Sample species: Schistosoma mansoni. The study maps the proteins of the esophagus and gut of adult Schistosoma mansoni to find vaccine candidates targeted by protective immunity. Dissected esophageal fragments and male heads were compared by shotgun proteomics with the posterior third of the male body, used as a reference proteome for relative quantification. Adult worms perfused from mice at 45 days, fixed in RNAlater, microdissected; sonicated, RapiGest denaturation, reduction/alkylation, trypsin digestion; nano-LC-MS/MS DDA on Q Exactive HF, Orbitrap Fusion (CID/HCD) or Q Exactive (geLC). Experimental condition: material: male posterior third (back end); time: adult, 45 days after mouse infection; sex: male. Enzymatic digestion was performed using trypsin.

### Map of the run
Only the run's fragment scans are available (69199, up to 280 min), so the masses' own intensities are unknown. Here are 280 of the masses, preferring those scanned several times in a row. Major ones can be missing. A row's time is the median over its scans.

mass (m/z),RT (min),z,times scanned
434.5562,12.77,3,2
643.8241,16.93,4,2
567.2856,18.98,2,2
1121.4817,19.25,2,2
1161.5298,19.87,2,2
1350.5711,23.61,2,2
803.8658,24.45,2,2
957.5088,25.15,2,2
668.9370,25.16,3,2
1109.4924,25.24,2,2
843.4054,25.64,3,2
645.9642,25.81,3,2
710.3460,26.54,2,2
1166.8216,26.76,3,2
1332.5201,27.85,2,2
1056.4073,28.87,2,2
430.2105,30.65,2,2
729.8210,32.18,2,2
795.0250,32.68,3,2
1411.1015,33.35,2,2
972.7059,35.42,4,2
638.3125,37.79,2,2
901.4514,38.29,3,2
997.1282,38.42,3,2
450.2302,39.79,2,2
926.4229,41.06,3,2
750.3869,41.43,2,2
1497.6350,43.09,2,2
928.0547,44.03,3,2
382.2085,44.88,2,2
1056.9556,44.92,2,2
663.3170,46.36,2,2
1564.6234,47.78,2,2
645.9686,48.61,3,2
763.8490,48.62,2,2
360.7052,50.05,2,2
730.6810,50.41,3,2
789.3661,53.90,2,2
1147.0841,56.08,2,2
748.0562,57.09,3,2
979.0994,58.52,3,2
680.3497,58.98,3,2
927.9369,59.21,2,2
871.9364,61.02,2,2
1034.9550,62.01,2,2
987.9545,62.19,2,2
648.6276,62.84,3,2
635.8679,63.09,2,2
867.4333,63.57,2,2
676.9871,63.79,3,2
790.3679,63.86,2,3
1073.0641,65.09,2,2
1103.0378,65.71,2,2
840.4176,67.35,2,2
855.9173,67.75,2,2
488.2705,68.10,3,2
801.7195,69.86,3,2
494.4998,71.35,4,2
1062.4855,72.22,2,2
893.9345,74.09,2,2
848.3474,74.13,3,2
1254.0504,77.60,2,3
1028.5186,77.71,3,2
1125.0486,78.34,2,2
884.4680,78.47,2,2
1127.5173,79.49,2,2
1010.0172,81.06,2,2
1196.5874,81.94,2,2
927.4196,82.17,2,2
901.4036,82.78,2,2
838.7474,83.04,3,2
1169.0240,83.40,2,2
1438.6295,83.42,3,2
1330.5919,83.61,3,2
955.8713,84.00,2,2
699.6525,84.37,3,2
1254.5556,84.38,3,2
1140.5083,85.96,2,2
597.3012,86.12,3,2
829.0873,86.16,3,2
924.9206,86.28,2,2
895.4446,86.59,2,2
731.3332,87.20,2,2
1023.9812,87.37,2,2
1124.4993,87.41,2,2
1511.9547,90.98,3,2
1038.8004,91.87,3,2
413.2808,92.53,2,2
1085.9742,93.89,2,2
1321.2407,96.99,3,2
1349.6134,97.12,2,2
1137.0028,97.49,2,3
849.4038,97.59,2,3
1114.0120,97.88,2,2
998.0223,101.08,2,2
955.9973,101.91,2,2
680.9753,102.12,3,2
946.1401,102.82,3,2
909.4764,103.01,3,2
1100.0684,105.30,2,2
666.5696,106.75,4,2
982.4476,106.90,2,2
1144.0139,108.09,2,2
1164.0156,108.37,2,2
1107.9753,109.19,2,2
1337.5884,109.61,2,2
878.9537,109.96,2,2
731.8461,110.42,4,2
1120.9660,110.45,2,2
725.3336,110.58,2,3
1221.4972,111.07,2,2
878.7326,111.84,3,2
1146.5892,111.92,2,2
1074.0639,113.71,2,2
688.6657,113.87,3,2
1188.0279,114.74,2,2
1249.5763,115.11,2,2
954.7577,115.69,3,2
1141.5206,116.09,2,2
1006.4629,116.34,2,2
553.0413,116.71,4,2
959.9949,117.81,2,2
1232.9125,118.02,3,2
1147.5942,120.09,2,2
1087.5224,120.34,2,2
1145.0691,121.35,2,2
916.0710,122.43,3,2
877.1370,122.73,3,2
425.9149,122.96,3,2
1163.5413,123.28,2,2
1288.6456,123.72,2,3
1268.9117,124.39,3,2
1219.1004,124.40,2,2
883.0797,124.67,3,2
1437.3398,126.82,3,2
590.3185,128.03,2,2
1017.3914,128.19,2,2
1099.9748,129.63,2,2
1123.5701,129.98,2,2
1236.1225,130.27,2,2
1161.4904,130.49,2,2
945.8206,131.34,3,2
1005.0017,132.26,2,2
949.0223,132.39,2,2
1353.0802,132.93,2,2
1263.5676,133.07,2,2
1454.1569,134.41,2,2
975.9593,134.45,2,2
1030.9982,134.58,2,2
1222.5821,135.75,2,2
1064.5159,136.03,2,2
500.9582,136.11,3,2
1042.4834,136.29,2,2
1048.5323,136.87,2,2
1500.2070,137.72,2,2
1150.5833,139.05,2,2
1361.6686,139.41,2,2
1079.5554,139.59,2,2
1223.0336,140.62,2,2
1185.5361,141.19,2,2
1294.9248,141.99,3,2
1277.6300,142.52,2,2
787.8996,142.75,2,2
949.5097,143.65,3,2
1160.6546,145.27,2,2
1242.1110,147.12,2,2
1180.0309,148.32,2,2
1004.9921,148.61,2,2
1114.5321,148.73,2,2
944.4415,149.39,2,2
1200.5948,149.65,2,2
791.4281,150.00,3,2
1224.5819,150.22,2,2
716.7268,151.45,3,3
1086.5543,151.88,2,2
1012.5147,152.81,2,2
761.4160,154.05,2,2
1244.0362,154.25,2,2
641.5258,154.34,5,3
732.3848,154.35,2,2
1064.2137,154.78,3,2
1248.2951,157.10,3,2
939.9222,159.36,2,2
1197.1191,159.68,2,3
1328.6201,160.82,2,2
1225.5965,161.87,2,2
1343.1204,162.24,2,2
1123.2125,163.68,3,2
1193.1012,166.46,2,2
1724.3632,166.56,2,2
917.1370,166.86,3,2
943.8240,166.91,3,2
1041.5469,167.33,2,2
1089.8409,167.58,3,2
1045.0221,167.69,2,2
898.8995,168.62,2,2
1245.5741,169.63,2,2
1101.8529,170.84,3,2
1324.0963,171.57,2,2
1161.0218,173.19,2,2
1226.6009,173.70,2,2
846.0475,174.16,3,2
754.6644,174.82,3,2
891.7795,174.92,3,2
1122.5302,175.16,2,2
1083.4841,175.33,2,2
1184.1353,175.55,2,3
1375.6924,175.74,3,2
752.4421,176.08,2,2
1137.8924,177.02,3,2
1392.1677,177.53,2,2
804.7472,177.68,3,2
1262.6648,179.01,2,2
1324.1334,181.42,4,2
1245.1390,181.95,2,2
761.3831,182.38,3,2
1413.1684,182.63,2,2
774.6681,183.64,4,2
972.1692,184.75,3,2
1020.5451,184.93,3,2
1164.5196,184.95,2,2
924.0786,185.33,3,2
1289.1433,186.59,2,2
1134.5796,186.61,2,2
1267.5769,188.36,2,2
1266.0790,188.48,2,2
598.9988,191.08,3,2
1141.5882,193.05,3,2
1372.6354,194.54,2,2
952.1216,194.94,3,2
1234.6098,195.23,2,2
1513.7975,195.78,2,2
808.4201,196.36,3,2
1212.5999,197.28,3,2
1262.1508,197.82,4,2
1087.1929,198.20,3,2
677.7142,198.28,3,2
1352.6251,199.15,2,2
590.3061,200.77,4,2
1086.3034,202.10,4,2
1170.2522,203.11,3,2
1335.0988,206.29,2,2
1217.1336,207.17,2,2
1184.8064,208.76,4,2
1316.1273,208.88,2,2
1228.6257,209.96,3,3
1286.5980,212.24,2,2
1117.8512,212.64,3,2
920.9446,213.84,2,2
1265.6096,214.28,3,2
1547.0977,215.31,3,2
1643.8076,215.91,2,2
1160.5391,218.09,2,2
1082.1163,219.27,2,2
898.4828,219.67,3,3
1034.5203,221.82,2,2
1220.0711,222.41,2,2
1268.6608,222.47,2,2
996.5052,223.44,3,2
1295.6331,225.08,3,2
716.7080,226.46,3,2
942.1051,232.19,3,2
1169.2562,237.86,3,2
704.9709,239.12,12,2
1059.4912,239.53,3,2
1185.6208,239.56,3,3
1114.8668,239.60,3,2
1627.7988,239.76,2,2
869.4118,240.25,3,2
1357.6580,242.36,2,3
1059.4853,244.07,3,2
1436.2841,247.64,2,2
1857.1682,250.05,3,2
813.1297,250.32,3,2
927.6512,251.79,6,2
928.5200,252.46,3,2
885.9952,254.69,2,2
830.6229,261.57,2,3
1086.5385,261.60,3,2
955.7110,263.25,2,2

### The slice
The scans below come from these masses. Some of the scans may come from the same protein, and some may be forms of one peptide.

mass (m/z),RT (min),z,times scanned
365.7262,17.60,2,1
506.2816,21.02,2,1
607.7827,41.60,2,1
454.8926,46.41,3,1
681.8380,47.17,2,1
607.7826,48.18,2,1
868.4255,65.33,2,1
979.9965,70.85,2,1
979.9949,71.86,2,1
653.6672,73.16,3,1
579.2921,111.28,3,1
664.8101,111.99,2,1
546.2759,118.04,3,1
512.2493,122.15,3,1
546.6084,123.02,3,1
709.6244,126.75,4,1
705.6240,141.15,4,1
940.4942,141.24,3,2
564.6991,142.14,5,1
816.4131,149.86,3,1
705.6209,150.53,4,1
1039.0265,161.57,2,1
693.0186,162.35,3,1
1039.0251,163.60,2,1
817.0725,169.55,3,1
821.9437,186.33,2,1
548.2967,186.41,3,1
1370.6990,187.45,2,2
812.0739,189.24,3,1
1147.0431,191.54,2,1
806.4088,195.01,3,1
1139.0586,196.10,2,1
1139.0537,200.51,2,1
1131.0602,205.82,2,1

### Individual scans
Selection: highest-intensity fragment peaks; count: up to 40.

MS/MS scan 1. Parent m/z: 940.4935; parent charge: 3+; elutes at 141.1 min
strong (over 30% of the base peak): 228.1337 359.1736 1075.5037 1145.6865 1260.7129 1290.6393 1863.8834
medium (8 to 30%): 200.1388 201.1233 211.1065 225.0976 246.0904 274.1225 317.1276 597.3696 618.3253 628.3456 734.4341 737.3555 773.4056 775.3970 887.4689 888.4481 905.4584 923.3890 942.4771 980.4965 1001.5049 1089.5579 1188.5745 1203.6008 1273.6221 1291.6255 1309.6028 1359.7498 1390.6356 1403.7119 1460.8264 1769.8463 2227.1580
Annotation: 200.1388 [a2], 201.1233 [int TV], 211.1065 [b2-NH3], 225.0976 [int SH], 228.1337 [b2], 246.0904 [int NM], 274.1225 [int LC(+57.02)], 317.1276 [int NMA], 359.1736 [b3], 597.3696 [y5], 734.4341 [y6], 942.4771 [b18-H2O²⁺], 1145.6865 [y11], 1260.7129 [y12], 1359.7498 [y13], 1460.8264 [y14], 2227.1580 [y21]
Top candidate: INMAYLC(+57.02)IVGSHTVN(+0.98)GVAAIHSHLLK, 90%

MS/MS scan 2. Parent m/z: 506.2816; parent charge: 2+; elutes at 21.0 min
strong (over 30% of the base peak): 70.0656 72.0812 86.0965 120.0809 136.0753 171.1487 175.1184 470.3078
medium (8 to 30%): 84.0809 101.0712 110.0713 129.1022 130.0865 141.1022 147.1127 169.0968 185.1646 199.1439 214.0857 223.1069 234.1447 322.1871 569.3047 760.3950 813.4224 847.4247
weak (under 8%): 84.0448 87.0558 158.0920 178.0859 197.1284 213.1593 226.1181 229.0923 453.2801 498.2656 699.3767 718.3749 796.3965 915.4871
Annotation: 70.0656 [imm. P], 72.0812 [imm. V], 87.0558 [imm. N], 158.0920 [y1-NH3], 171.1487 [a2], 175.1184 [y1], 197.1284 [int PV], 199.1439 [b2], 229.0923 [int NN], 453.2801 [y4-NH3], 470.3078 [y4], 699.3767 [y6], 796.3965 [y7-NH3], 813.4224 [y7]
Top candidate: VVNNDPVVR, 99%

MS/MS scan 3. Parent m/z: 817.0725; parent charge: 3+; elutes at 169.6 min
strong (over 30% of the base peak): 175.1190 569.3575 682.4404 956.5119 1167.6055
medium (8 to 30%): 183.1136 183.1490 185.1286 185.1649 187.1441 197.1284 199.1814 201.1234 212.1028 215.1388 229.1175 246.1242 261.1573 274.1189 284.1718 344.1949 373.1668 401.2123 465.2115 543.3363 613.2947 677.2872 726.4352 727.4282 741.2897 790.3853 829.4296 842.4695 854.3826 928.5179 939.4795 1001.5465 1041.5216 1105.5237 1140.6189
Annotation: 261.1573 [y3], 344.1949 [y4-CH4SO], 401.2123 [y5-CH4SO], 465.2115 [y5], 569.3575 [b4], 677.2872 [y7-CH4SO], 682.4404 [b5], 741.2897 [y7], 842.4695 [b6], 854.3826 [y8], 928.5179 [a7], 939.4795 [b7-NH3], 956.5119 [b7], 1105.5237 [y11-CH4SO], 1167.6055 [b9]
Top candidate: RWLLLC(+57.02)NPNLSDLIM(+15.99)EGM(+15.99)GGK, 90%

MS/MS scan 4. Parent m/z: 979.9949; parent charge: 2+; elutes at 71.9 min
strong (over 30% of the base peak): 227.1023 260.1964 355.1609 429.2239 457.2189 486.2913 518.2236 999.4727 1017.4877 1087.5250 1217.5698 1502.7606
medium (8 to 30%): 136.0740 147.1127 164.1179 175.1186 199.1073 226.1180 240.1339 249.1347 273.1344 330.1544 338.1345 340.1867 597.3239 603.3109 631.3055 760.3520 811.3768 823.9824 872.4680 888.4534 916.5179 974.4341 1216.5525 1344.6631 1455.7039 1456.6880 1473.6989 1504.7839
Annotation: 136.0740 [imm. Y], 147.1127 [y1], 199.1073 [int EP-CO], 226.1180 [int PQ], 227.1023 [int EP], 260.1964 [y2], 340.1867 [int PEL], 355.1609 [int PQE], 429.2239 [a4], 457.2189 [b4], 486.2913 [y4], 518.2236 [int PQEY], 597.3239 [y5-H2O], 631.3055 [int PQEYI], 760.3520 [int PQEYIE], 811.3768 [b7], 872.4680 [y7], 974.4341 [b8], 1087.5250 [b9], 1216.5525 [b10], 1344.6631 [b11], 1455.7039 [b12-H2O], 1456.6880 [b12-NH3], 1473.6989 [b12], 1502.7606 [y12]
Top candidate: VGYHPQEYIEKEPELK, 99%

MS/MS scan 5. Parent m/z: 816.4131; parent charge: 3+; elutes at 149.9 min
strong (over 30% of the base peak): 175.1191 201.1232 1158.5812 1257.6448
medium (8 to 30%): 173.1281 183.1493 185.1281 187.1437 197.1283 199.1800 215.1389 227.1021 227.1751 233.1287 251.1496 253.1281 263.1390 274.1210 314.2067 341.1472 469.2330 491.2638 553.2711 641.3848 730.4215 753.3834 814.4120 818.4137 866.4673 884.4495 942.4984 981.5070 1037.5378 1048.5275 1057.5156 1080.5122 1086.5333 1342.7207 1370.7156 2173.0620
Annotation: 274.1210 [b2], 341.1472 [int PEN], 491.2638 [y8²⁺], 641.3848 [y5], 866.4673 [y7-H2O], 884.4495 [y7], 981.5070 [y8], 1158.5812 [y19-H2O²⁺]
Top candidate: LC(+57.02)LEQIRDGFFSPENPHLFK, 60%

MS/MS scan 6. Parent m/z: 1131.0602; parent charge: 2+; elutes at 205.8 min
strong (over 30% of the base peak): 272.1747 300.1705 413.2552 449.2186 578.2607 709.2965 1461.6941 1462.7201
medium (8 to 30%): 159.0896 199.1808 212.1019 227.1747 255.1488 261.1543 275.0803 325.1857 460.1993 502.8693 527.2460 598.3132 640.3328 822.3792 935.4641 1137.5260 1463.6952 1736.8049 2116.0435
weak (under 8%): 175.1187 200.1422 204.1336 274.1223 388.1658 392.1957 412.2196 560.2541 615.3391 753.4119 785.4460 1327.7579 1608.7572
Annotation: 159.0896 [imm. W], 199.1808 [int LL-CO], 204.1336 [y2], 212.1019 [int NP], 227.1747 [int LL], 261.1543 [y3], 272.1747 [a2], 274.1223 [int LC(+57.02)], 275.0803 [int C(+57.02)N], 300.1705 [b2], 325.1857 [int PNL], 388.1658 [int LC(+57.02)N], 392.1957 [y4], 412.2196 [int PNLS], 413.2552 [b3], 449.2186 [y5], 527.2460 [int PNLSD], 560.2541 [y6-H2O], 578.2607 [y6], 640.3328 [int PNLSDL], 709.2965 [y7], 822.3792 [y8], 935.4641 [y9], 1137.5260 [y11], 1461.6941 [y14]
Top candidate: WLLLC(+57.02)NPNLSDLIMEGMGGK, 99%

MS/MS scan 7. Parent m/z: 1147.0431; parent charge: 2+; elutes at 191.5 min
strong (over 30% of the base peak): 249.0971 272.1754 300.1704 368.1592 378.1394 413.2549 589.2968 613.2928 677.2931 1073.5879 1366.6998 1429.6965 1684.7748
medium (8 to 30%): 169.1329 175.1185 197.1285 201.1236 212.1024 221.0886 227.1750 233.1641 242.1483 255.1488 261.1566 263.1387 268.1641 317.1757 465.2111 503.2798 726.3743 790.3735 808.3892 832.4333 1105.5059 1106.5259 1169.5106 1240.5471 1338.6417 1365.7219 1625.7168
Compared with scan 6, the neutral mass is about 31.97 Da heavier. Recurring here: scan 6's b2, b3 and y3. Shifted by that mass: that scan's y11 to 1169.5106.
Annotation: 261.1566 [y3], 272.1754 [a2], 300.1704 [b2], 413.2549 [b3], 465.2111 [y5], 677.2931 [y7-CH4SO], 790.3735 [y8-CH4SO], 1169.5106 [y11], 1429.6965 [y14-CH4SO]
Top candidate: WLLLC(+57.02)NPNLSDLIM(+15.99)EGM(+15.99)GGK, 70%

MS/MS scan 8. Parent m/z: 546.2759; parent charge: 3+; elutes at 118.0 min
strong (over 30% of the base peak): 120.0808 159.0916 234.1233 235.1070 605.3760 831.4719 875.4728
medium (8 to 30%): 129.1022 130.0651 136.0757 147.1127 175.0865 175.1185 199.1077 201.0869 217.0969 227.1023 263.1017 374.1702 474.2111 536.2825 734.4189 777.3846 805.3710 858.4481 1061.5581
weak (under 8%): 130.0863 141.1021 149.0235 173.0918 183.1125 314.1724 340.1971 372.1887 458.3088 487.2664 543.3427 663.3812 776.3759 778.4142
Annotation: 120.0808 [imm. F], 129.1022 [y1-H2O], 130.0863 [y1-NH3], 147.1127 [y1], 159.0916 [imm. W], 235.1070 [a2], 263.1017 [b2], 314.1724 [int AEL], 340.1971 [int PNK], 372.1887 [y3-NH3], 487.2664 [int PNKF], 536.2825 [y4], 778.4142 [y6], 858.4481 [y7-NH3], 875.4728 [y7], 1061.5581 [y8]
Top candidate: DFAELWPNKFQNK, 99%
Probably co-isolated: NFPEFVALR, charge 2, m/z 546.80; its peaks: 175.1185 [y1], 458.3088 [y4], 605.3760 [y5], 734.4189 [y6], 831.4719 [y7]

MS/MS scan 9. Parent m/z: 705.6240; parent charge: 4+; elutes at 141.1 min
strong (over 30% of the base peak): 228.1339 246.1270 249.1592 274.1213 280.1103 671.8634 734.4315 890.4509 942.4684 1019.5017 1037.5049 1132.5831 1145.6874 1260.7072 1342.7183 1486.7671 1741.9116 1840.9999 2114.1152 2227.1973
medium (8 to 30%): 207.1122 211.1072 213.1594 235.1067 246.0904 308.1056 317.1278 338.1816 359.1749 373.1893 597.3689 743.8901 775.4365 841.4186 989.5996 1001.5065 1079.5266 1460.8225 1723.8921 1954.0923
The same neutral mass as scan 1, in a different charge state and at about the same time. Recurring here: scan 1's b2, b3, y5, y6, y11, y12, y14 and y21.
Annotation: 207.1122 [int AY-CO], 211.1072 [b2-NH3], 213.1594 [int IV], 228.1339 [b2], 235.1067 [int AY], 246.0904 [int NM], 246.1270 [int LC(+57.02)-CO], 274.1213 [int LC(+57.02)], 317.1278 [int NMA], 338.1816 [int HTV], 359.1749 [b3], 373.1893 [int C(+57.02)IV], 597.3689 [y5], 734.4315 [y6], 942.4684 [b18-H2O²⁺], 989.5996 [y9], 1145.6874 [y11], 1260.7072 [y12], 1460.8225 [y14], 1840.9999 [y18], 1954.0923 [y19], 2114.1152 [y20], 2227.1973 [y21]
Top candidate: INMAYLC(+57.02)IVGSHTVN(+0.98)GVAAIHSHLLK, 99%

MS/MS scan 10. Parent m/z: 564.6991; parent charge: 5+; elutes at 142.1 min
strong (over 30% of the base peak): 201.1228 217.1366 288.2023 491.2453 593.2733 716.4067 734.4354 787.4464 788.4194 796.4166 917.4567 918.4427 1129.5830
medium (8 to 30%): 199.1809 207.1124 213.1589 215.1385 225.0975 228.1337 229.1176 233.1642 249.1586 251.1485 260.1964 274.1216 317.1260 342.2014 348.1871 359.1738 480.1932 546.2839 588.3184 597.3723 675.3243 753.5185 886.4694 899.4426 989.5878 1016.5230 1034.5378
The same neutral mass as scan 1, at another charge. Shared peaks include scan 1's b2, b3, y5 and y6.
Annotation: 228.1337 [b2], 260.1964 [y2], 317.1260 [int NMA], 359.1738 [b3], 480.1932 [int NMAY], 593.2733 [b5], 597.3723 [y5], 734.4354 [y6], 989.5878 [y9]
Top candidate: INMAYLC(+57.02)IVGSHTVN(+0.98)GVAAIHSHLLK, 65% or INMAYLC(+57.02)IVGSHTVNGVAAIHSHLLK at M+1, 5%

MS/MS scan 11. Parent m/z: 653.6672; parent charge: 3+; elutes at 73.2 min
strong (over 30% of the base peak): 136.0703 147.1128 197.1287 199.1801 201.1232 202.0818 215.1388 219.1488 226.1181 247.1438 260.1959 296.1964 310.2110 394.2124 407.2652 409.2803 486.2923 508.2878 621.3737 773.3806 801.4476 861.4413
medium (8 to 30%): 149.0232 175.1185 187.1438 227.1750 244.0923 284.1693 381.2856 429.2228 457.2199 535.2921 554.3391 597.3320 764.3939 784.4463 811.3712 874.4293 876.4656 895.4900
Same neutral mass as scan 4, in a different charge state. Shared peaks include scan 4's b4, b7, y1, y2 and y4.
Annotation: 147.1128 [y1], 260.1959 [y2], 429.2228 [a4], 457.2199 [b4], 486.2923 [y4], 811.3712 [b7]
Top candidate: VGYHPQEYIEKEPELK, 90%

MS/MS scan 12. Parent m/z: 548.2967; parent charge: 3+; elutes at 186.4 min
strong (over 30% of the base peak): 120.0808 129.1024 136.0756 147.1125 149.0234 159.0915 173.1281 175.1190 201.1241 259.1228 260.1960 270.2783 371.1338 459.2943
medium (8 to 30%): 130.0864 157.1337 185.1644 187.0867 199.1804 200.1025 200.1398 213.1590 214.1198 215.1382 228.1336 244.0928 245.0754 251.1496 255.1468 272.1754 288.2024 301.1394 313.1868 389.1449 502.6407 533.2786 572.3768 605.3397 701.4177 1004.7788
Annotation: 129.1024 [y1-H2O], 130.0864 [y1-NH3], 147.1125 [y1], 159.0915 [imm. W], 260.1960 [y2], 313.1868 [int IAQ], 371.1338 [b3-H2O], 389.1449 [b3], 459.2943 [y4], 572.3768 [y5], 701.4177 [y6]
Top candidate: DSWIVNLNEIAQLK, 90%

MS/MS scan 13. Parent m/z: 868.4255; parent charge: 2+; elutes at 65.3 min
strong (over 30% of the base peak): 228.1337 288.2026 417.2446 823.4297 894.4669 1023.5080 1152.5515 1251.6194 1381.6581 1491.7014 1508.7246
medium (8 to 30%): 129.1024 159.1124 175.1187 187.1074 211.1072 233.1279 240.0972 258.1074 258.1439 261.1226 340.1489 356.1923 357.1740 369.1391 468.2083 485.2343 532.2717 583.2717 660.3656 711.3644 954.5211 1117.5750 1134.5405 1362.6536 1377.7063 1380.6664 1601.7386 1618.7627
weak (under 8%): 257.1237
Annotation: 175.1187 [y1], 211.1072 [b2-NH3], 228.1337 [b2], 240.0972 [int QE-H2O], 257.1237 [int QQ], 258.1074 [int QE], 288.2026 [y2], 356.1923 [b3], 357.1740 [int QEV], 417.2446 [y3], 468.2083 [b4-NH3], 485.2343 [b4], 532.2717 [y4], 660.3656 [y5], 823.4297 [y6], 894.4669 [y7], 1023.5080 [y8], 1134.5405 [y9-H2O], 1152.5515 [y9], 1251.6194 [y10], 1362.6536 [y11-H2O], 1380.6664 [y11], 1381.6581 [y11+i], 1491.7014 [y12-NH3], 1508.7246 [y12], 1618.7627 [y13-H2O]
Top candidate: VQQEVEEAYKDELR, 99%

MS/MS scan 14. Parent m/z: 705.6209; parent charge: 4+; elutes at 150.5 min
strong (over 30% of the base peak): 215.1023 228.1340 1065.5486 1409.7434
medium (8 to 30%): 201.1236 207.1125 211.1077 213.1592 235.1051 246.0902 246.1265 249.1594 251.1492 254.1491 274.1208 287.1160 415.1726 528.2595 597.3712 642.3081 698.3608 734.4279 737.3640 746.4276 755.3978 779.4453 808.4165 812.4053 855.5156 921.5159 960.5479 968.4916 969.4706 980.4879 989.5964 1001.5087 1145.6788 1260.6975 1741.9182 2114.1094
Same neutral mass as scan 1, at another charge, but 9 min later. Recurring here: scan 1's b2, y5, y6, y11 and y12.
Annotation: 211.1077 [b2-NH3], 228.1340 [b2], 597.3712 [y5], 734.4279 [y6], 989.5964 [y9], 1145.6788 [y11], 1260.6975 [y12], 1741.9182 [y17], 2114.1094 [y20]
Top candidate: INMAYLC(+57.02)IVGSHTVN(+0.98)GVAAIHSHLLK, 90%

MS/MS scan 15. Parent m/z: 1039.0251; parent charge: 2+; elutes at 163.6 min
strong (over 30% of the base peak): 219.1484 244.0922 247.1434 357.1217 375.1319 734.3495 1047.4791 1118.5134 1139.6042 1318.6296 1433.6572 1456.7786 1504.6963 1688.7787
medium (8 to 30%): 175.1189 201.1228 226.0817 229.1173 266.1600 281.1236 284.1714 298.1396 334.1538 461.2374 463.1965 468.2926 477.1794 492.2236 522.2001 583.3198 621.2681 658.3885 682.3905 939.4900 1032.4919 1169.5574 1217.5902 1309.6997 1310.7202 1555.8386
Annotation: 226.0817 [b2-H2O], 244.0922 [b2], 266.1600 [y2-H2O], 284.1714 [y2], 357.1217 [b3-H2O], 375.1319 [b3], 468.2926 [y4], 492.2236 [int NMFV], 522.2001 [b4], 583.3198 [y5], 621.2681 [b5], 682.3905 [y6], 939.4900 [y8], 1139.6042 [y10], 1309.6997 [y12], 1456.7786 [y13], 1555.8386 [y14]
Top candidate: ENMFVFGLTVEQVDALHK, 99%

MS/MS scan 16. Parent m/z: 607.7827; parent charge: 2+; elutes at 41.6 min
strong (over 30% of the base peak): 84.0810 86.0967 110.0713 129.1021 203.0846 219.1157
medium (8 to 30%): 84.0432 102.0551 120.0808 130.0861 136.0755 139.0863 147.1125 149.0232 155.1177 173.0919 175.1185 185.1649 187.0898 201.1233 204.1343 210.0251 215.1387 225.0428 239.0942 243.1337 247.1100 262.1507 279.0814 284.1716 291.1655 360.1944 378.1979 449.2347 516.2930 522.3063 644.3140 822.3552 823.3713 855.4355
Annotation: 84.0810 [imm. K-NH3], 86.0967 [imm. L/I], 129.1021 [y1-H2O], 130.0861 [y1-NH3], 147.1125 [y1], 204.1343 [y2], 279.0814 [b2], 291.1655 [y3], 378.1979 [y4], 449.2347 [y5]
Top candidate: M(+15.99)MLM(+15.99)NIASSGK, 65% or MM(+15.99)LM(+15.99)NIASSGK, 30%

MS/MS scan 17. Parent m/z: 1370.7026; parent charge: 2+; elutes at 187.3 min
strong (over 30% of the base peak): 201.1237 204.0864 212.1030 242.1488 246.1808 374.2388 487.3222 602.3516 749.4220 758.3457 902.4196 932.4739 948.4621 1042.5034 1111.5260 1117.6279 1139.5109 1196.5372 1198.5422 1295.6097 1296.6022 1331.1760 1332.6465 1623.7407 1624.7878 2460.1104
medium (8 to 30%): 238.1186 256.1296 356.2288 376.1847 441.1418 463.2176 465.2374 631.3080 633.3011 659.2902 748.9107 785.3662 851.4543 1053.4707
Annotation: 238.1186 [int PAS-H2O], 246.1808 [y2], 256.1296 [int PAS], 356.2288 [y3-H2O], 374.2388 [y3], 376.1847 [int LFD], 463.2176 [int SLFD], 487.3222 [y4], 602.3516 [y5], 631.3080 [int PASLFD], 749.4220 [y6], 1111.5260 [a9], 1117.6279 [y10], 1139.5109 [b9], 1196.5372 [b10], 1295.6097 [b11], 1296.6022 [b11+i]
Top candidate: FASYLEQHYGVTINPASLFDIQVK, 90%

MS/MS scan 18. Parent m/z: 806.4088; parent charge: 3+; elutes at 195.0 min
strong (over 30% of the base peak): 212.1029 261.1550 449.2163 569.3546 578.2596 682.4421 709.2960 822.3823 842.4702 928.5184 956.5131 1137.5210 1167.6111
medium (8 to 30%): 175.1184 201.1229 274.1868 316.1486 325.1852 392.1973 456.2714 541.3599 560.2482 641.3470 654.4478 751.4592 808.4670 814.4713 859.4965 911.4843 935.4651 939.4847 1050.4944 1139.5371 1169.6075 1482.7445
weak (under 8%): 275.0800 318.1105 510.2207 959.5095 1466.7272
Relative to scan 3, the neutral mass is about 31.99 Da lighter. Shared peaks include that scan's b4, b5, b6, b7, b9 and y3. Moved by the same mass: that scan's y7 to 709.2960, y8 to 822.3823.
Annotation: 201.1229 [int LS], 212.1029 [int NP], 261.1550 [y3], 275.0800 [int C(+57.02)N], 316.1486 [int LSD], 318.1105 [int MEG], 325.1852 [int PNL], 392.1973 [y4], 449.2163 [y5], 456.2714 [b3], 541.3599 [a4], 560.2482 [y6-H2O], 569.3546 [b4], 578.2596 [y6], 654.4478 [a5], 682.4421 [b5], 709.2960 [y7], 814.4713 [a6], 822.3823 [y8], 842.4702 [b6], 911.4843 [b15-H2O²⁺], 928.5184 [a7], 935.4651 [y9], 939.4847 [b7-NH3], 956.5131 [b7], 1050.4944 [y10], 1137.5210 [y11], 1167.6111 [b9], 1482.7445 [b12]
Top candidate: RWLLLC(+57.02)NPNLSDLIMEGMGGK, 99%

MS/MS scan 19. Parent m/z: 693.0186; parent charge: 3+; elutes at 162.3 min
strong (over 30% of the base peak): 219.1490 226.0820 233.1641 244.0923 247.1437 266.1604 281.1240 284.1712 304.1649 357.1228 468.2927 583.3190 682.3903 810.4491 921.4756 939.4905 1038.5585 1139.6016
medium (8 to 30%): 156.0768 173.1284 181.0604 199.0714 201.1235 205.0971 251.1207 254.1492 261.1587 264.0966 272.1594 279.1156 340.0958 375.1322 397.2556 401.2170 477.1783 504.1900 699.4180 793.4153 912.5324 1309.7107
Same neutral mass as scan 15, at another charge. Shared peaks include scan 15's b3, y2, y4, y5, y6, y8, y10 and y12.
Annotation: 173.1284 [int TV-CO], 201.1235 [int TV], 205.0971 [int FG], 219.1490 [int FV-CO], 226.0820 [b2-H2O], 244.0923 [b2], 247.1437 [int FV], 251.1207 [int MF-CO], 254.1492 [int GLT-H2O], 266.1604 [y2-H2O], 272.1594 [int GLT], 279.1156 [int MF], 284.1712 [y2], 304.1649 [int VFG], 357.1228 [b3-H2O], 375.1322 [b3], 397.2556 [y3], 468.2927 [y4], 504.1900 [b4-H2O], 583.3190 [y5], 682.3903 [y6], 793.4153 [y7-NH3], 810.4491 [y7], 921.4756 [y8-H2O], 939.4905 [y8], 1038.5585 [y9], 1139.6016 [y10], 1309.7107 [y12]
Top candidate: ENMFVFGLTVEQVDALHK, 99%

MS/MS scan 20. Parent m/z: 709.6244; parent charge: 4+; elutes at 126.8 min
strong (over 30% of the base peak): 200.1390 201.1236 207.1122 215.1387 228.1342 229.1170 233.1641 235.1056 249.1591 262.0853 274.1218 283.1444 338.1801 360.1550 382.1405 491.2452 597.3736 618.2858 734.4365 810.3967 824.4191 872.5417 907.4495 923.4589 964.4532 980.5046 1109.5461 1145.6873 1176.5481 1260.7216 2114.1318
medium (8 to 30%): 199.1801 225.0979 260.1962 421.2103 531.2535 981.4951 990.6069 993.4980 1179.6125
Relative to scan 9, this peptide measures about 16.00 Da heavier. Recurring here: scan 9's b2, y5, y6, y11, y12 and y20.
Annotation: 200.1390 [a2], 228.1342 [b2], 260.1962 [y2], 597.3736 [y5], 734.4365 [y6], 1145.6873 [y11], 1260.7216 [y12], 2114.1318 [y20]
Top candidate: INM(+15.99)AYLC(+57.02)IVGSHTVN(+0.98)GVAAIHSHLLK, 80% or INM(+15.99)AYLC(+57.02)IVGSHTVNGVAAIHSHLLK at M+1, 10%

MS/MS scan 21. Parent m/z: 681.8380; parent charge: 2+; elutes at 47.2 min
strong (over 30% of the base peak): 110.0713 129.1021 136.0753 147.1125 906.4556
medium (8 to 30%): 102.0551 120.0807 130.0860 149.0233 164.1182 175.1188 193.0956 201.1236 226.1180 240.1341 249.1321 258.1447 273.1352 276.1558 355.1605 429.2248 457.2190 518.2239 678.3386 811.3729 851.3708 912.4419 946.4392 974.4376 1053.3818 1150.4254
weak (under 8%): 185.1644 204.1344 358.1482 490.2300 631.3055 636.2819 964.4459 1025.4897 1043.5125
Against scan 4, this peptide measures about 596.31 Da lighter. Recurring here: scan 4's b4, b7, b8 and y1. Moved by the same mass: that scan's y7 to 276.1558 (y2 here), y12 to 906.4556 (y7 here).
Annotation: 102.0551 [imm. E], 110.0713 [imm. H], 129.1021 [a2], 130.0860 [y1-NH3], 136.0753 [imm. Y], 147.1125 [y1], 226.1180 [int PQ], 258.1447 [y2-H2O], 276.1558 [y2], 355.1605 [int PQE], 358.1482 [int GYH], 429.2248 [a4], 457.2190 [b4], 518.2239 [int PQEY], 631.3055 [int PQEYI], 811.3729 [b7], 906.4556 [y7], 946.4392 [a8], 974.4376 [b8], 1043.5125 [y8]
Top candidate: VGYHPQEYIEK, 99%

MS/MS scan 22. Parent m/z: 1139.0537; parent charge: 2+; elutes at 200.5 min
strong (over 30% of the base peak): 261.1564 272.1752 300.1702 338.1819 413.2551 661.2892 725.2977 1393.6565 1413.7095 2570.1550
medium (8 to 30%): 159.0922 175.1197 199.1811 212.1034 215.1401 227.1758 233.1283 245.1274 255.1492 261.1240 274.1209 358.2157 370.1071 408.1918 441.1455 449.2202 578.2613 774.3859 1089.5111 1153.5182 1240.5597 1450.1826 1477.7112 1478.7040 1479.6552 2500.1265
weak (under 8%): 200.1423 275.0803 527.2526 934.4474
Relative to scan 6, this peptide measures about 15.99 Da heavier. Recurring here: that scan's b2, b3, y3, y5 and y6. Shifted by that mass: that scan's y7 to 725.2977, y11 to 1153.5182, y14 to 1477.7112.
Annotation: 159.0922 [imm. W], 199.1811 [int LL-CO], 212.1034 [int NP], 227.1758 [int LL], 261.1564 [y3], 272.1752 [a2], 274.1209 [int LC(+57.02)], 275.0803 [int C(+57.02)N], 300.1702 [b2], 413.2551 [b3], 449.2202 [y5], 578.2613 [y6], 725.2977 [y7], 774.3859 [y8-CH4SO], 934.4474 [y9-NH3], 1153.5182 [y11], 1413.7095 [y14-CH4SO], 1477.7112 [y14], 1478.7040 [y14+i]
Top candidate: WLLLC(+57.02)NPNLSDLIM(+15.99)EGMGGK, 90%

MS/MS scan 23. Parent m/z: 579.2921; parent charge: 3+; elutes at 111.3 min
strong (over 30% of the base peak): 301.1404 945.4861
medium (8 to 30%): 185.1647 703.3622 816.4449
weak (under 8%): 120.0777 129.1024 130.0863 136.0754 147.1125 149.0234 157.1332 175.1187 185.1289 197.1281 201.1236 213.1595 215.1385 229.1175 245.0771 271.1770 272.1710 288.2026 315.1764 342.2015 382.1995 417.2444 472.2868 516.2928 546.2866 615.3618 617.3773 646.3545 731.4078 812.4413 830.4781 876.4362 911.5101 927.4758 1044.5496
Same neutral mass as scan 13, in a different charge state, but 46 min later. Shared peaks include scan 13's y1, y2 and y3.
Annotation: 136.0754 [imm. Y], 175.1187 [y1], 271.1770 [y2-NH3], 288.2026 [y2], 417.2444 [y3]
Top candidate: VQQEVEEAYKDELR, 60%

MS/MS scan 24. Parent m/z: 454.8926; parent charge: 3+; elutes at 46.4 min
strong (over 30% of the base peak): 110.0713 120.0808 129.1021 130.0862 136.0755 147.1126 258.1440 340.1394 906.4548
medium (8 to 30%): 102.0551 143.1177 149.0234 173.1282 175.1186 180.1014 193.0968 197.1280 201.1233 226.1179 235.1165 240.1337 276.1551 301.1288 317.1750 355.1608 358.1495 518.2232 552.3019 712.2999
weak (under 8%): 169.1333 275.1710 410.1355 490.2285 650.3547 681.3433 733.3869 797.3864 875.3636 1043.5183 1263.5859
The same neutral mass as scan 21, in a different charge state. Recurring here: scan 21's y1, y2, y7 and y8.
Annotation: 102.0551 [imm. E], 110.0713 [imm. H], 129.1021 [a2], 130.0862 [y1-NH3], 136.0755 [imm. Y], 147.1126 [y1], 226.1179 [int PQ], 235.1165 [int HP], 258.1440 [y2-H2O], 276.1551 [y2], 301.1288 [int YH], 355.1608 [int PQE], 358.1495 [int GYH], 518.2232 [int PQEY], 552.3019 [y4], 681.3433 [y5], 906.4548 [y7], 1043.5183 [y8]
Top candidate: VGYHPQEYIEK, 99%

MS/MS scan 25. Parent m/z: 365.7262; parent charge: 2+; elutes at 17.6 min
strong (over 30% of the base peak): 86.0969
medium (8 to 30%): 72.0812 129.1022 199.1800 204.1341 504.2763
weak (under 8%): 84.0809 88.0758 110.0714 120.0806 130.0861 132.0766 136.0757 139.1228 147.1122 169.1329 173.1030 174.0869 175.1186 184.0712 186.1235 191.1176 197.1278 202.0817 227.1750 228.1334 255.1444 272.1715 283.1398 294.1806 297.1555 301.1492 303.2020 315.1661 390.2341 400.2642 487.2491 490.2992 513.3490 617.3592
Annotation: 72.0812 [imm. V], 84.0809 [imm. K-NH3], 86.0969 [imm. L/I], 129.1022 [y1-H2O], 130.0861 [y1-NH3], 147.1122 [y1], 174.0869 [int NS-CO], 184.0712 [int NS-H2O], 186.1235 [y2-H2O], 199.1800 [a2], 202.0817 [int NS], 204.1341 [y2], 227.1750 [b2], 228.1334 [int IN], 283.1398 [int NSV-H2O], 297.1555 [int INS-H2O], 301.1492 [int NSV], 303.2020 [y3], 315.1661 [int INS], 390.2341 [y4], 487.2491 [y5-NH3], 504.2763 [y5], 617.3592 [y6]
Top candidate: LINSVGK, 99%

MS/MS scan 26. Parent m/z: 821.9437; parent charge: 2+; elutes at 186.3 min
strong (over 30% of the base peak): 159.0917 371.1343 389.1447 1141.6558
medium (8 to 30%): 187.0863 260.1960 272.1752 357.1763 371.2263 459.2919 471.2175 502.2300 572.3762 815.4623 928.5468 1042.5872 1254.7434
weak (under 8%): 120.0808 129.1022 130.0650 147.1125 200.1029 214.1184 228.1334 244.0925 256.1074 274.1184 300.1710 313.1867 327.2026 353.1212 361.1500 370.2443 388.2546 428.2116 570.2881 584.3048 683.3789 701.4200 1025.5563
The same neutral mass as scan 12, in a different charge state and at about the same time. Shared peaks include scan 12's b3, y1, y2, y4, y5 and y6.
Annotation: 129.1022 [y1-H2O], 147.1125 [y1], 159.0917 [imm. W], 200.1029 [int AQ], 214.1184 [int VN], 228.1334 [int NL], 244.0925 [int NE], 256.1074 [int SW-H2O], 260.1960 [y2], 272.1752 [int WI-CO], 274.1184 [int SW], 300.1710 [int WI], 313.1867 [int IAQ], 327.2026 [int IVN], 357.1763 [int LNE], 361.1500 [a3], 370.2443 [y3-H2O], 371.1343 [b3-H2O], 371.2263 [y3-NH3], 388.2546 [y3], 389.1447 [b3], 428.2116 [int NEIA], 459.2919 [y4], 471.2175 [int NLNE], 502.2300 [b4], 572.3762 [y5], 701.4200 [y6], 815.4623 [y7], 928.5468 [y8], 1025.5563 [y9-NH3], 1042.5872 [y9], 1141.6558 [y10], 1254.7434 [y11]
Top candidate: DSWIVNLNEIAQLK, 99%

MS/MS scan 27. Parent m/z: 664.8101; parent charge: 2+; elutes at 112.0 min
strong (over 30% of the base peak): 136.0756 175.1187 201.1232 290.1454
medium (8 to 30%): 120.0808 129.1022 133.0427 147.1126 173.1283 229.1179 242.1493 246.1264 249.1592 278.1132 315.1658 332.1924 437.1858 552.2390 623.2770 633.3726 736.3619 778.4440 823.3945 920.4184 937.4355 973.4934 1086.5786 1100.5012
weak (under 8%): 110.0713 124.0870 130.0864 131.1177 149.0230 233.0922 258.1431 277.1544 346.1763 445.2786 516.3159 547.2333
Annotation: 120.0808 [imm. F], 136.0756 [imm. Y], 175.1187 [y1], 201.1232 [a2], 229.1179 [b2], 249.1592 [int IY-CO], 277.1544 [int IY], 278.1132 [int YN], 290.1454 [y2], 315.1658 [int NSL], 552.2390 [y4], 623.2770 [y5], 736.3619 [y6], 823.3945 [y7], 937.4355 [y8], 1100.5012 [y9]
Top candidate: DIYNSLAFDDR, 99%

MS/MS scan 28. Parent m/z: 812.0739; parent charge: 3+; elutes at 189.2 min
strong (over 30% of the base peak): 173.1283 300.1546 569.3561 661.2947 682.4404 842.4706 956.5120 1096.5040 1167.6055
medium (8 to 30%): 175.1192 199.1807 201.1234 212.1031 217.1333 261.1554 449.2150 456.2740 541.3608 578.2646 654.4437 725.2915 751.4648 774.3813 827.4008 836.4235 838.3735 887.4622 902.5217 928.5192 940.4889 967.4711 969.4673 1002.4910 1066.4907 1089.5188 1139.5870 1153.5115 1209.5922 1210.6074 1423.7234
Annotation: 173.1283 [int LS-CO], 201.1234 [int LS], 212.1031 [int NP], 261.1554 [y3], 449.2150 [y5], 456.2740 [b3], 541.3608 [a4], 569.3561 [b4], 578.2646 [y6], 654.4437 [a5], 661.2947 [y7-CH4SO], 682.4404 [b5], 725.2915 [y7], 774.3813 [y8-CH4SO], 838.3735 [y8], 842.4706 [b6], 887.4622 [y9-CH4SO], 928.5192 [a7], 956.5120 [b7], 1002.4910 [y10-CH4SO], 1066.4907 [y10], 1089.5188 [y11-CH4SO], 1153.5115 [y11], 1167.6055 [b9]
Top candidate: RWLLLC(+57.02)NPNLSDLIM(+15.99)EGMGGK at M+1, 98%

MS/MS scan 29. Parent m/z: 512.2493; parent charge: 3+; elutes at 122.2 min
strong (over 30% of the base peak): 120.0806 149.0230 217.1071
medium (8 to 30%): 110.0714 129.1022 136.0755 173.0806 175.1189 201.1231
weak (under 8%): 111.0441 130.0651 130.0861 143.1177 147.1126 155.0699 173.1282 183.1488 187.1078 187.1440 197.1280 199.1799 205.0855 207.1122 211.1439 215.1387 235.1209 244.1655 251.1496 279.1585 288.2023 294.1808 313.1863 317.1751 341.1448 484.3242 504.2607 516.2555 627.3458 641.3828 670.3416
Annotation: 110.0714 [imm. H], 120.0806 [imm. F], 129.1022 [y1-H2O], 130.0861 [y1-NH3], 147.1126 [y1], 294.1808 [y2], 341.1448 [int PEN], 641.3828 [y5]
Top candidate: DGFFSPENPHLFK, 90%

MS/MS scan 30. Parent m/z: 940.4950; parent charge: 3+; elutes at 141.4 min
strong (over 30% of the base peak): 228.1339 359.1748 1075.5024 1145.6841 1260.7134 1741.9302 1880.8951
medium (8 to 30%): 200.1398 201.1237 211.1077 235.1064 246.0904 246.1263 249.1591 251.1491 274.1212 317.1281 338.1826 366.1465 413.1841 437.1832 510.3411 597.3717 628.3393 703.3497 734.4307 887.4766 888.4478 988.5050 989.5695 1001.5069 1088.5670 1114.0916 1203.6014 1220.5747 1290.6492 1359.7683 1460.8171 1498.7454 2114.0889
The same neutral mass as scan 9, at another charge and at about the same time. Shared peaks include that scan's b2, b3, y5, y6, y11, y12, y14 and y20.
Annotation: 200.1398 [a2], 201.1237 [int TV], 211.1077 [b2-NH3], 228.1339 [b2], 235.1064 [int AY], 246.0904 [int NM], 246.1263 [int LC(+57.02)-CO], 251.1491 [int IH], 274.1212 [int LC(+57.02)], 317.1281 [int NMA], 338.1826 [int HTV], 359.1748 [b3], 366.1465 [int MAY], 413.1841 [b4-NH3], 437.1832 [int YLC(+57.02)], 510.3411 [y4], 597.3717 [y5], 734.4307 [y6], 1114.0916 [y21²⁺], 1145.6841 [y11], 1260.7134 [y12], 1359.7683 [y13], 1460.8171 [y14], 1741.9302 [y17], 2114.0889 [y20]
Top candidate: INMAYLC(+57.02)IVGSHTVN(+0.98)GVAAIHSHLLK, 98%

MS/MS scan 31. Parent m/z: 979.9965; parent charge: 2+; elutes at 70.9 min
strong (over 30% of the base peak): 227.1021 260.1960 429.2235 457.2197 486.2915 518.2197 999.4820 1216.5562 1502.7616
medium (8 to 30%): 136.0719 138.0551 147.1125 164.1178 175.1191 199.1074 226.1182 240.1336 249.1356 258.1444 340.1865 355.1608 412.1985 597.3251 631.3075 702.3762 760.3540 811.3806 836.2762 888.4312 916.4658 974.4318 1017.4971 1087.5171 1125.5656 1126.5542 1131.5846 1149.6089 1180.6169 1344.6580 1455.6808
The same neutral mass as scan 11, in a different charge state, but 2 min earlier. The peaks in common include that scan's b4, b7, y1, y2 and y4.
Annotation: 147.1125 [y1], 199.1074 [int EP-CO], 226.1182 [int PQ], 227.1021 [int EP], 240.1336 [int EK-H2O], 258.1444 [int EK], 260.1960 [y2], 340.1865 [int PEL], 355.1608 [int PQE], 429.2235 [a4], 457.2197 [b4], 486.2915 [y4], 518.2197 [int PQEY], 597.3251 [y5-H2O], 631.3075 [int PQEYI], 760.3540 [int PQEYIE], 811.3806 [b7], 974.4318 [b8], 1087.5171 [b9], 1131.5846 [y9-NH3], 1216.5562 [b10], 1344.6580 [b11], 1455.6808 [b12-H2O], 1502.7616 [y12]
Top candidate: VGYHPQEYIEKEPELK, 99%

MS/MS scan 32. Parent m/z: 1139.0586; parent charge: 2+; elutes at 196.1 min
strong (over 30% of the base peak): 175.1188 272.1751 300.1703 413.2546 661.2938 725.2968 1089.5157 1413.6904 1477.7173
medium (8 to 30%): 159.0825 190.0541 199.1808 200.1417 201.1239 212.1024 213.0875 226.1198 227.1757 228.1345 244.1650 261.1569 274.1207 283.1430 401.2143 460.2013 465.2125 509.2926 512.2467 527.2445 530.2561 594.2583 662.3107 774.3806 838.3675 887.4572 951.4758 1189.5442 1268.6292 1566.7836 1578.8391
The same precursor as scan 22, but 4 min earlier. A modification may sit on another residue here, which would move the fragments between the two sites. The peaks in common include that scan's b2, b3, y3, y7 and y14.
Annotation: 199.1808 [int LL-CO], 200.1417 [int NL-CO], 201.1239 [int LS], 212.1024 [int NP], 227.1757 [int LL], 228.1345 [int NL], 261.1569 [y3], 272.1751 [a2], 274.1207 [int LC(+57.02)], 300.1703 [b2], 401.2143 [y5-CH4SO], 413.2546 [b3], 465.2125 [y5], 527.2445 [int PNLSD], 530.2561 [y6-CH4SO], 594.2583 [y6], 661.2938 [y7-CH4SO], 725.2968 [y7], 774.3806 [y8-CH4SO], 838.3675 [y8], 951.4758 [y9], 1477.7173 [y14]
Top candidate: WLLLC(+57.02)NPNLSDLIMEGM(+15.99)GGK, 90%

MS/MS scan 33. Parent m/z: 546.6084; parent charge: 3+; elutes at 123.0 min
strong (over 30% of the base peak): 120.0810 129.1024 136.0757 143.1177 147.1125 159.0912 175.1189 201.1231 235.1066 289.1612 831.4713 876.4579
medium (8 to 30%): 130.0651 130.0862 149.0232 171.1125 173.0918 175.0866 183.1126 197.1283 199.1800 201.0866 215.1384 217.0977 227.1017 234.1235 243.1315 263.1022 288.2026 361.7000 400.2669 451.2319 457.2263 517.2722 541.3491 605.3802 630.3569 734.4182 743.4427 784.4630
Annotation: no assignments
Top candidate: no confident match

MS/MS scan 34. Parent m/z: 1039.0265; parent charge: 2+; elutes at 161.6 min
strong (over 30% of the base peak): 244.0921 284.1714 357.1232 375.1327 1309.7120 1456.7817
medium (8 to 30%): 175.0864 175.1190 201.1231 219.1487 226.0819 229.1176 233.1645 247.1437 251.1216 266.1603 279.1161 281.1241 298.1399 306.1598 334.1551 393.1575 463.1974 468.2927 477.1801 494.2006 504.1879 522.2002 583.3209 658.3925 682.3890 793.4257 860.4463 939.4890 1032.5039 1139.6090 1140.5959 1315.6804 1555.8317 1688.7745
Same precursor as scan 15, but 2 min earlier. Shared peaks include that scan's y4, y5, y6, y8, y10, y12, y13 and y14.
Annotation: 201.1231 [int TV], 219.1487 [int FV-CO], 226.0819 [b2-H2O], 229.1176 [int VE], 244.0921 [b2], 247.1437 [int FV], 251.1216 [int MF-CO], 266.1603 [y2-H2O], 279.1161 [int MF], 284.1714 [y2], 357.1232 [b3-H2O], 375.1327 [b3], 393.1575 [int NMF], 468.2927 [y4], 504.1879 [b4-H2O], 522.2002 [b4], 583.3209 [y5], 682.3890 [y6], 793.4257 [y7-NH3], 939.4890 [y8], 1139.6090 [y10], 1309.7120 [y12], 1456.7817 [y13], 1555.8317 [y14]
Top candidate: ENMFVFGLTVEQVDALHK, 99%

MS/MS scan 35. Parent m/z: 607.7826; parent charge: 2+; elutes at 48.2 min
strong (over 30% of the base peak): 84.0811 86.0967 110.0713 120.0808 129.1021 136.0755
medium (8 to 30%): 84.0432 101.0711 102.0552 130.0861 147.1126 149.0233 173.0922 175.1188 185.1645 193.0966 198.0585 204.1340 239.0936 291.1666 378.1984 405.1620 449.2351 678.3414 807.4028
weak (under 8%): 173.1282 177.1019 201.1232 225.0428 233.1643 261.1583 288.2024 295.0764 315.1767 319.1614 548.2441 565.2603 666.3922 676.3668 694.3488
Annotation: 84.0811 [imm. K-NH3], 86.0967 [imm. L/I], 129.1021 [y1-H2O], 130.0861 [y1-NH3], 147.1126 [y1], 204.1340 [y2], 291.1666 [y3], 295.0764 [b2], 378.1984 [y4], 449.2351 [y5], 676.3668 [y7], 807.4028 [y8]
Top candidate: M(+15.99)M(+15.99)LMNIASSGK, 98%

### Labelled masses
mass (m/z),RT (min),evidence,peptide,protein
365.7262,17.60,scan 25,LINSVGK,"Alpha-1,4 glucan phosphorylase (A0A3Q0KNL7)"
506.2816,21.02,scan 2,VVNNDPVVR,"Alpha-1,4 glucan phosphorylase (A0A3Q0KNL7)"
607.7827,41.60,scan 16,M(+15.99)MLM(+15.99)NIASSGK (site uncertain),"Alpha-1,4 glucan phosphorylase (A0A3Q0KNL7)"
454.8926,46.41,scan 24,VGYHPQEYIEK,"Alpha-1,4 glucan phosphorylase (A0A3Q0KNL7)"
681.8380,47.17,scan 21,VGYHPQEYIEK,"Alpha-1,4 glucan phosphorylase (A0A3Q0KNL7)"
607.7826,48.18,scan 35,M(+15.99)M(+15.99)LMNIASSGK,"Alpha-1,4 glucan phosphorylase (A0A3Q0KNL7)"
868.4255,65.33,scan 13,VQQEVEEAYKDELR,"Alpha-1,4 glucan phosphorylase (A0A3Q0KNL7)"
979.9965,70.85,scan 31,VGYHPQEYIEKEPELK,"Alpha-1,4 glucan phosphorylase (A0A3Q0KNL7)"
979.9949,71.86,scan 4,VGYHPQEYIEKEPELK,"Alpha-1,4 glucan phosphorylase (A0A3Q0KNL7)"
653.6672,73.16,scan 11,VGYHPQEYIEKEPELK,"Alpha-1,4 glucan phosphorylase (A0A3Q0KNL7)"
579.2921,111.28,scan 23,VQQEVEEAYKDELR (uncertain),"Alpha-1,4 glucan phosphorylase (A0A3Q0KNL7), if the peptide is right"
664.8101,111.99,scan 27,DIYNSLAFDDR,"Alpha-1,4 glucan phosphorylase (A0A3Q0KNL7)"
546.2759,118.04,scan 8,DFAELWPNKFQNK,"Alpha-1,4 glucan phosphorylase (A0A3Q0KNL7)"
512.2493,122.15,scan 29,DGFFSPENPHLFK,"Alpha-1,4 glucan phosphorylase (A0A3Q0KNL7)"
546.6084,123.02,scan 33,unknown,-
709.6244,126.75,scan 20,INM(+15.99)AYLC(+57.02)IVGSHTVN(+0.98)GVAAIHSHLLK (uncertain),"Alpha-1,4 glucan phosphorylase (A0A3Q0KNL7)"
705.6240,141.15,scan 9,INMAYLC(+57.02)IVGSHTVN(+0.98)GVAAIHSHLLK,"Alpha-1,4 glucan phosphorylase (A0A3Q0KNL7)"
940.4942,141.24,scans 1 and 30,INMAYLC(+57.02)IVGSHTVN(+0.98)GVAAIHSHLLK,"Alpha-1,4 glucan phosphorylase (A0A3Q0KNL7)"
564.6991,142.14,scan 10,INMAYLC(+57.02)IVGSHTVN(+0.98)GVAAIHSHLLK (uncertain),"Alpha-1,4 glucan phosphorylase (A0A3Q0KNL7), if the peptide is right"
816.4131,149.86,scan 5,LC(+57.02)LEQIRDGFFSPENPHLFK (uncertain),"Alpha-1,4 glucan phosphorylase (A0A3Q0KNL7), if the peptide is right"
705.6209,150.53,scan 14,INMAYLC(+57.02)IVGSHTVN(+0.98)GVAAIHSHLLK,"Alpha-1,4 glucan phosphorylase (A0A3Q0KNL7)"
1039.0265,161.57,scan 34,ENMFVFGLTVEQVDALHK,"Alpha-1,4 glucan phosphorylase (A0A3Q0KNL7)"
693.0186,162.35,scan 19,ENMFVFGLTVEQVDALHK,"Alpha-1,4 glucan phosphorylase (A0A3Q0KNL7)"
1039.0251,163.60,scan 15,ENMFVFGLTVEQVDALHK,"Alpha-1,4 glucan phosphorylase (A0A3Q0KNL7)"
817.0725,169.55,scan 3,RWLLLC(+57.02)NPNLSDLIM(+15.99)EGM(+15.99)GGK,"Alpha-1,4 glucan phosphorylase (A0A3Q0KNL7)"
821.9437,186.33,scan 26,DSWIVNLNEIAQLK,"Alpha-1,4 glucan phosphorylase (A0A3Q0KNL7)"
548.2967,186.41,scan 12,DSWIVNLNEIAQLK,"Alpha-1,4 glucan phosphorylase (A0A3Q0KNL7)"
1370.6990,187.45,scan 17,FASYLEQHYGVTINPASLFDIQVK,"Alpha-1,4 glucan phosphorylase (A0A3Q0KNL7)"
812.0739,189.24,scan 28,RWLLLC(+57.02)NPNLSDLIM(+15.99)EGMGGK at M+1,"Alpha-1,4 glucan phosphorylase (A0A3Q0KNL7)"
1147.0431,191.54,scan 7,WLLLC(+57.02)NPNLSDLIM(+15.99)EGM(+15.99)GGK (uncertain),"Alpha-1,4 glucan phosphorylase (A0A3Q0KNL7), if the peptide is right"
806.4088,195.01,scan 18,RWLLLC(+57.02)NPNLSDLIMEGMGGK,"Alpha-1,4 glucan phosphorylase (A0A3Q0KNL7)"
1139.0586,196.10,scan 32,WLLLC(+57.02)NPNLSDLIMEGM(+15.99)GGK,"Alpha-1,4 glucan phosphorylase (A0A3Q0KNL7)"
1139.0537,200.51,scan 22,WLLLC(+57.02)NPNLSDLIM(+15.99)EGMGGK,"Alpha-1,4 glucan phosphorylase (A0A3Q0KNL7)"
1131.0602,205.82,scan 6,WLLLC(+57.02)NPNLSDLIMEGMGGK,"Alpha-1,4 glucan phosphorylase (A0A3Q0KNL7)"

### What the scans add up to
- Scans 1, 2, 3, 4, 6, 8, 9, 11, 12, 13, 14, 15, 16, 17, 18, 19, 20, 21, 22, 24, 25, 26, 27, 28, 29, 30, 31, 32, 34 and 35: 15 peptides of Alpha-1,4 glucan phosphorylase (A0A3Q0KNL7). These scans cover residues 433-458, 464-476, 484-518, 541-564, 618-633, 702-735, 743-766, 779-792 and 796-806 of its 841 residues. Scans 5, 7, 10 and 23 may belong here too.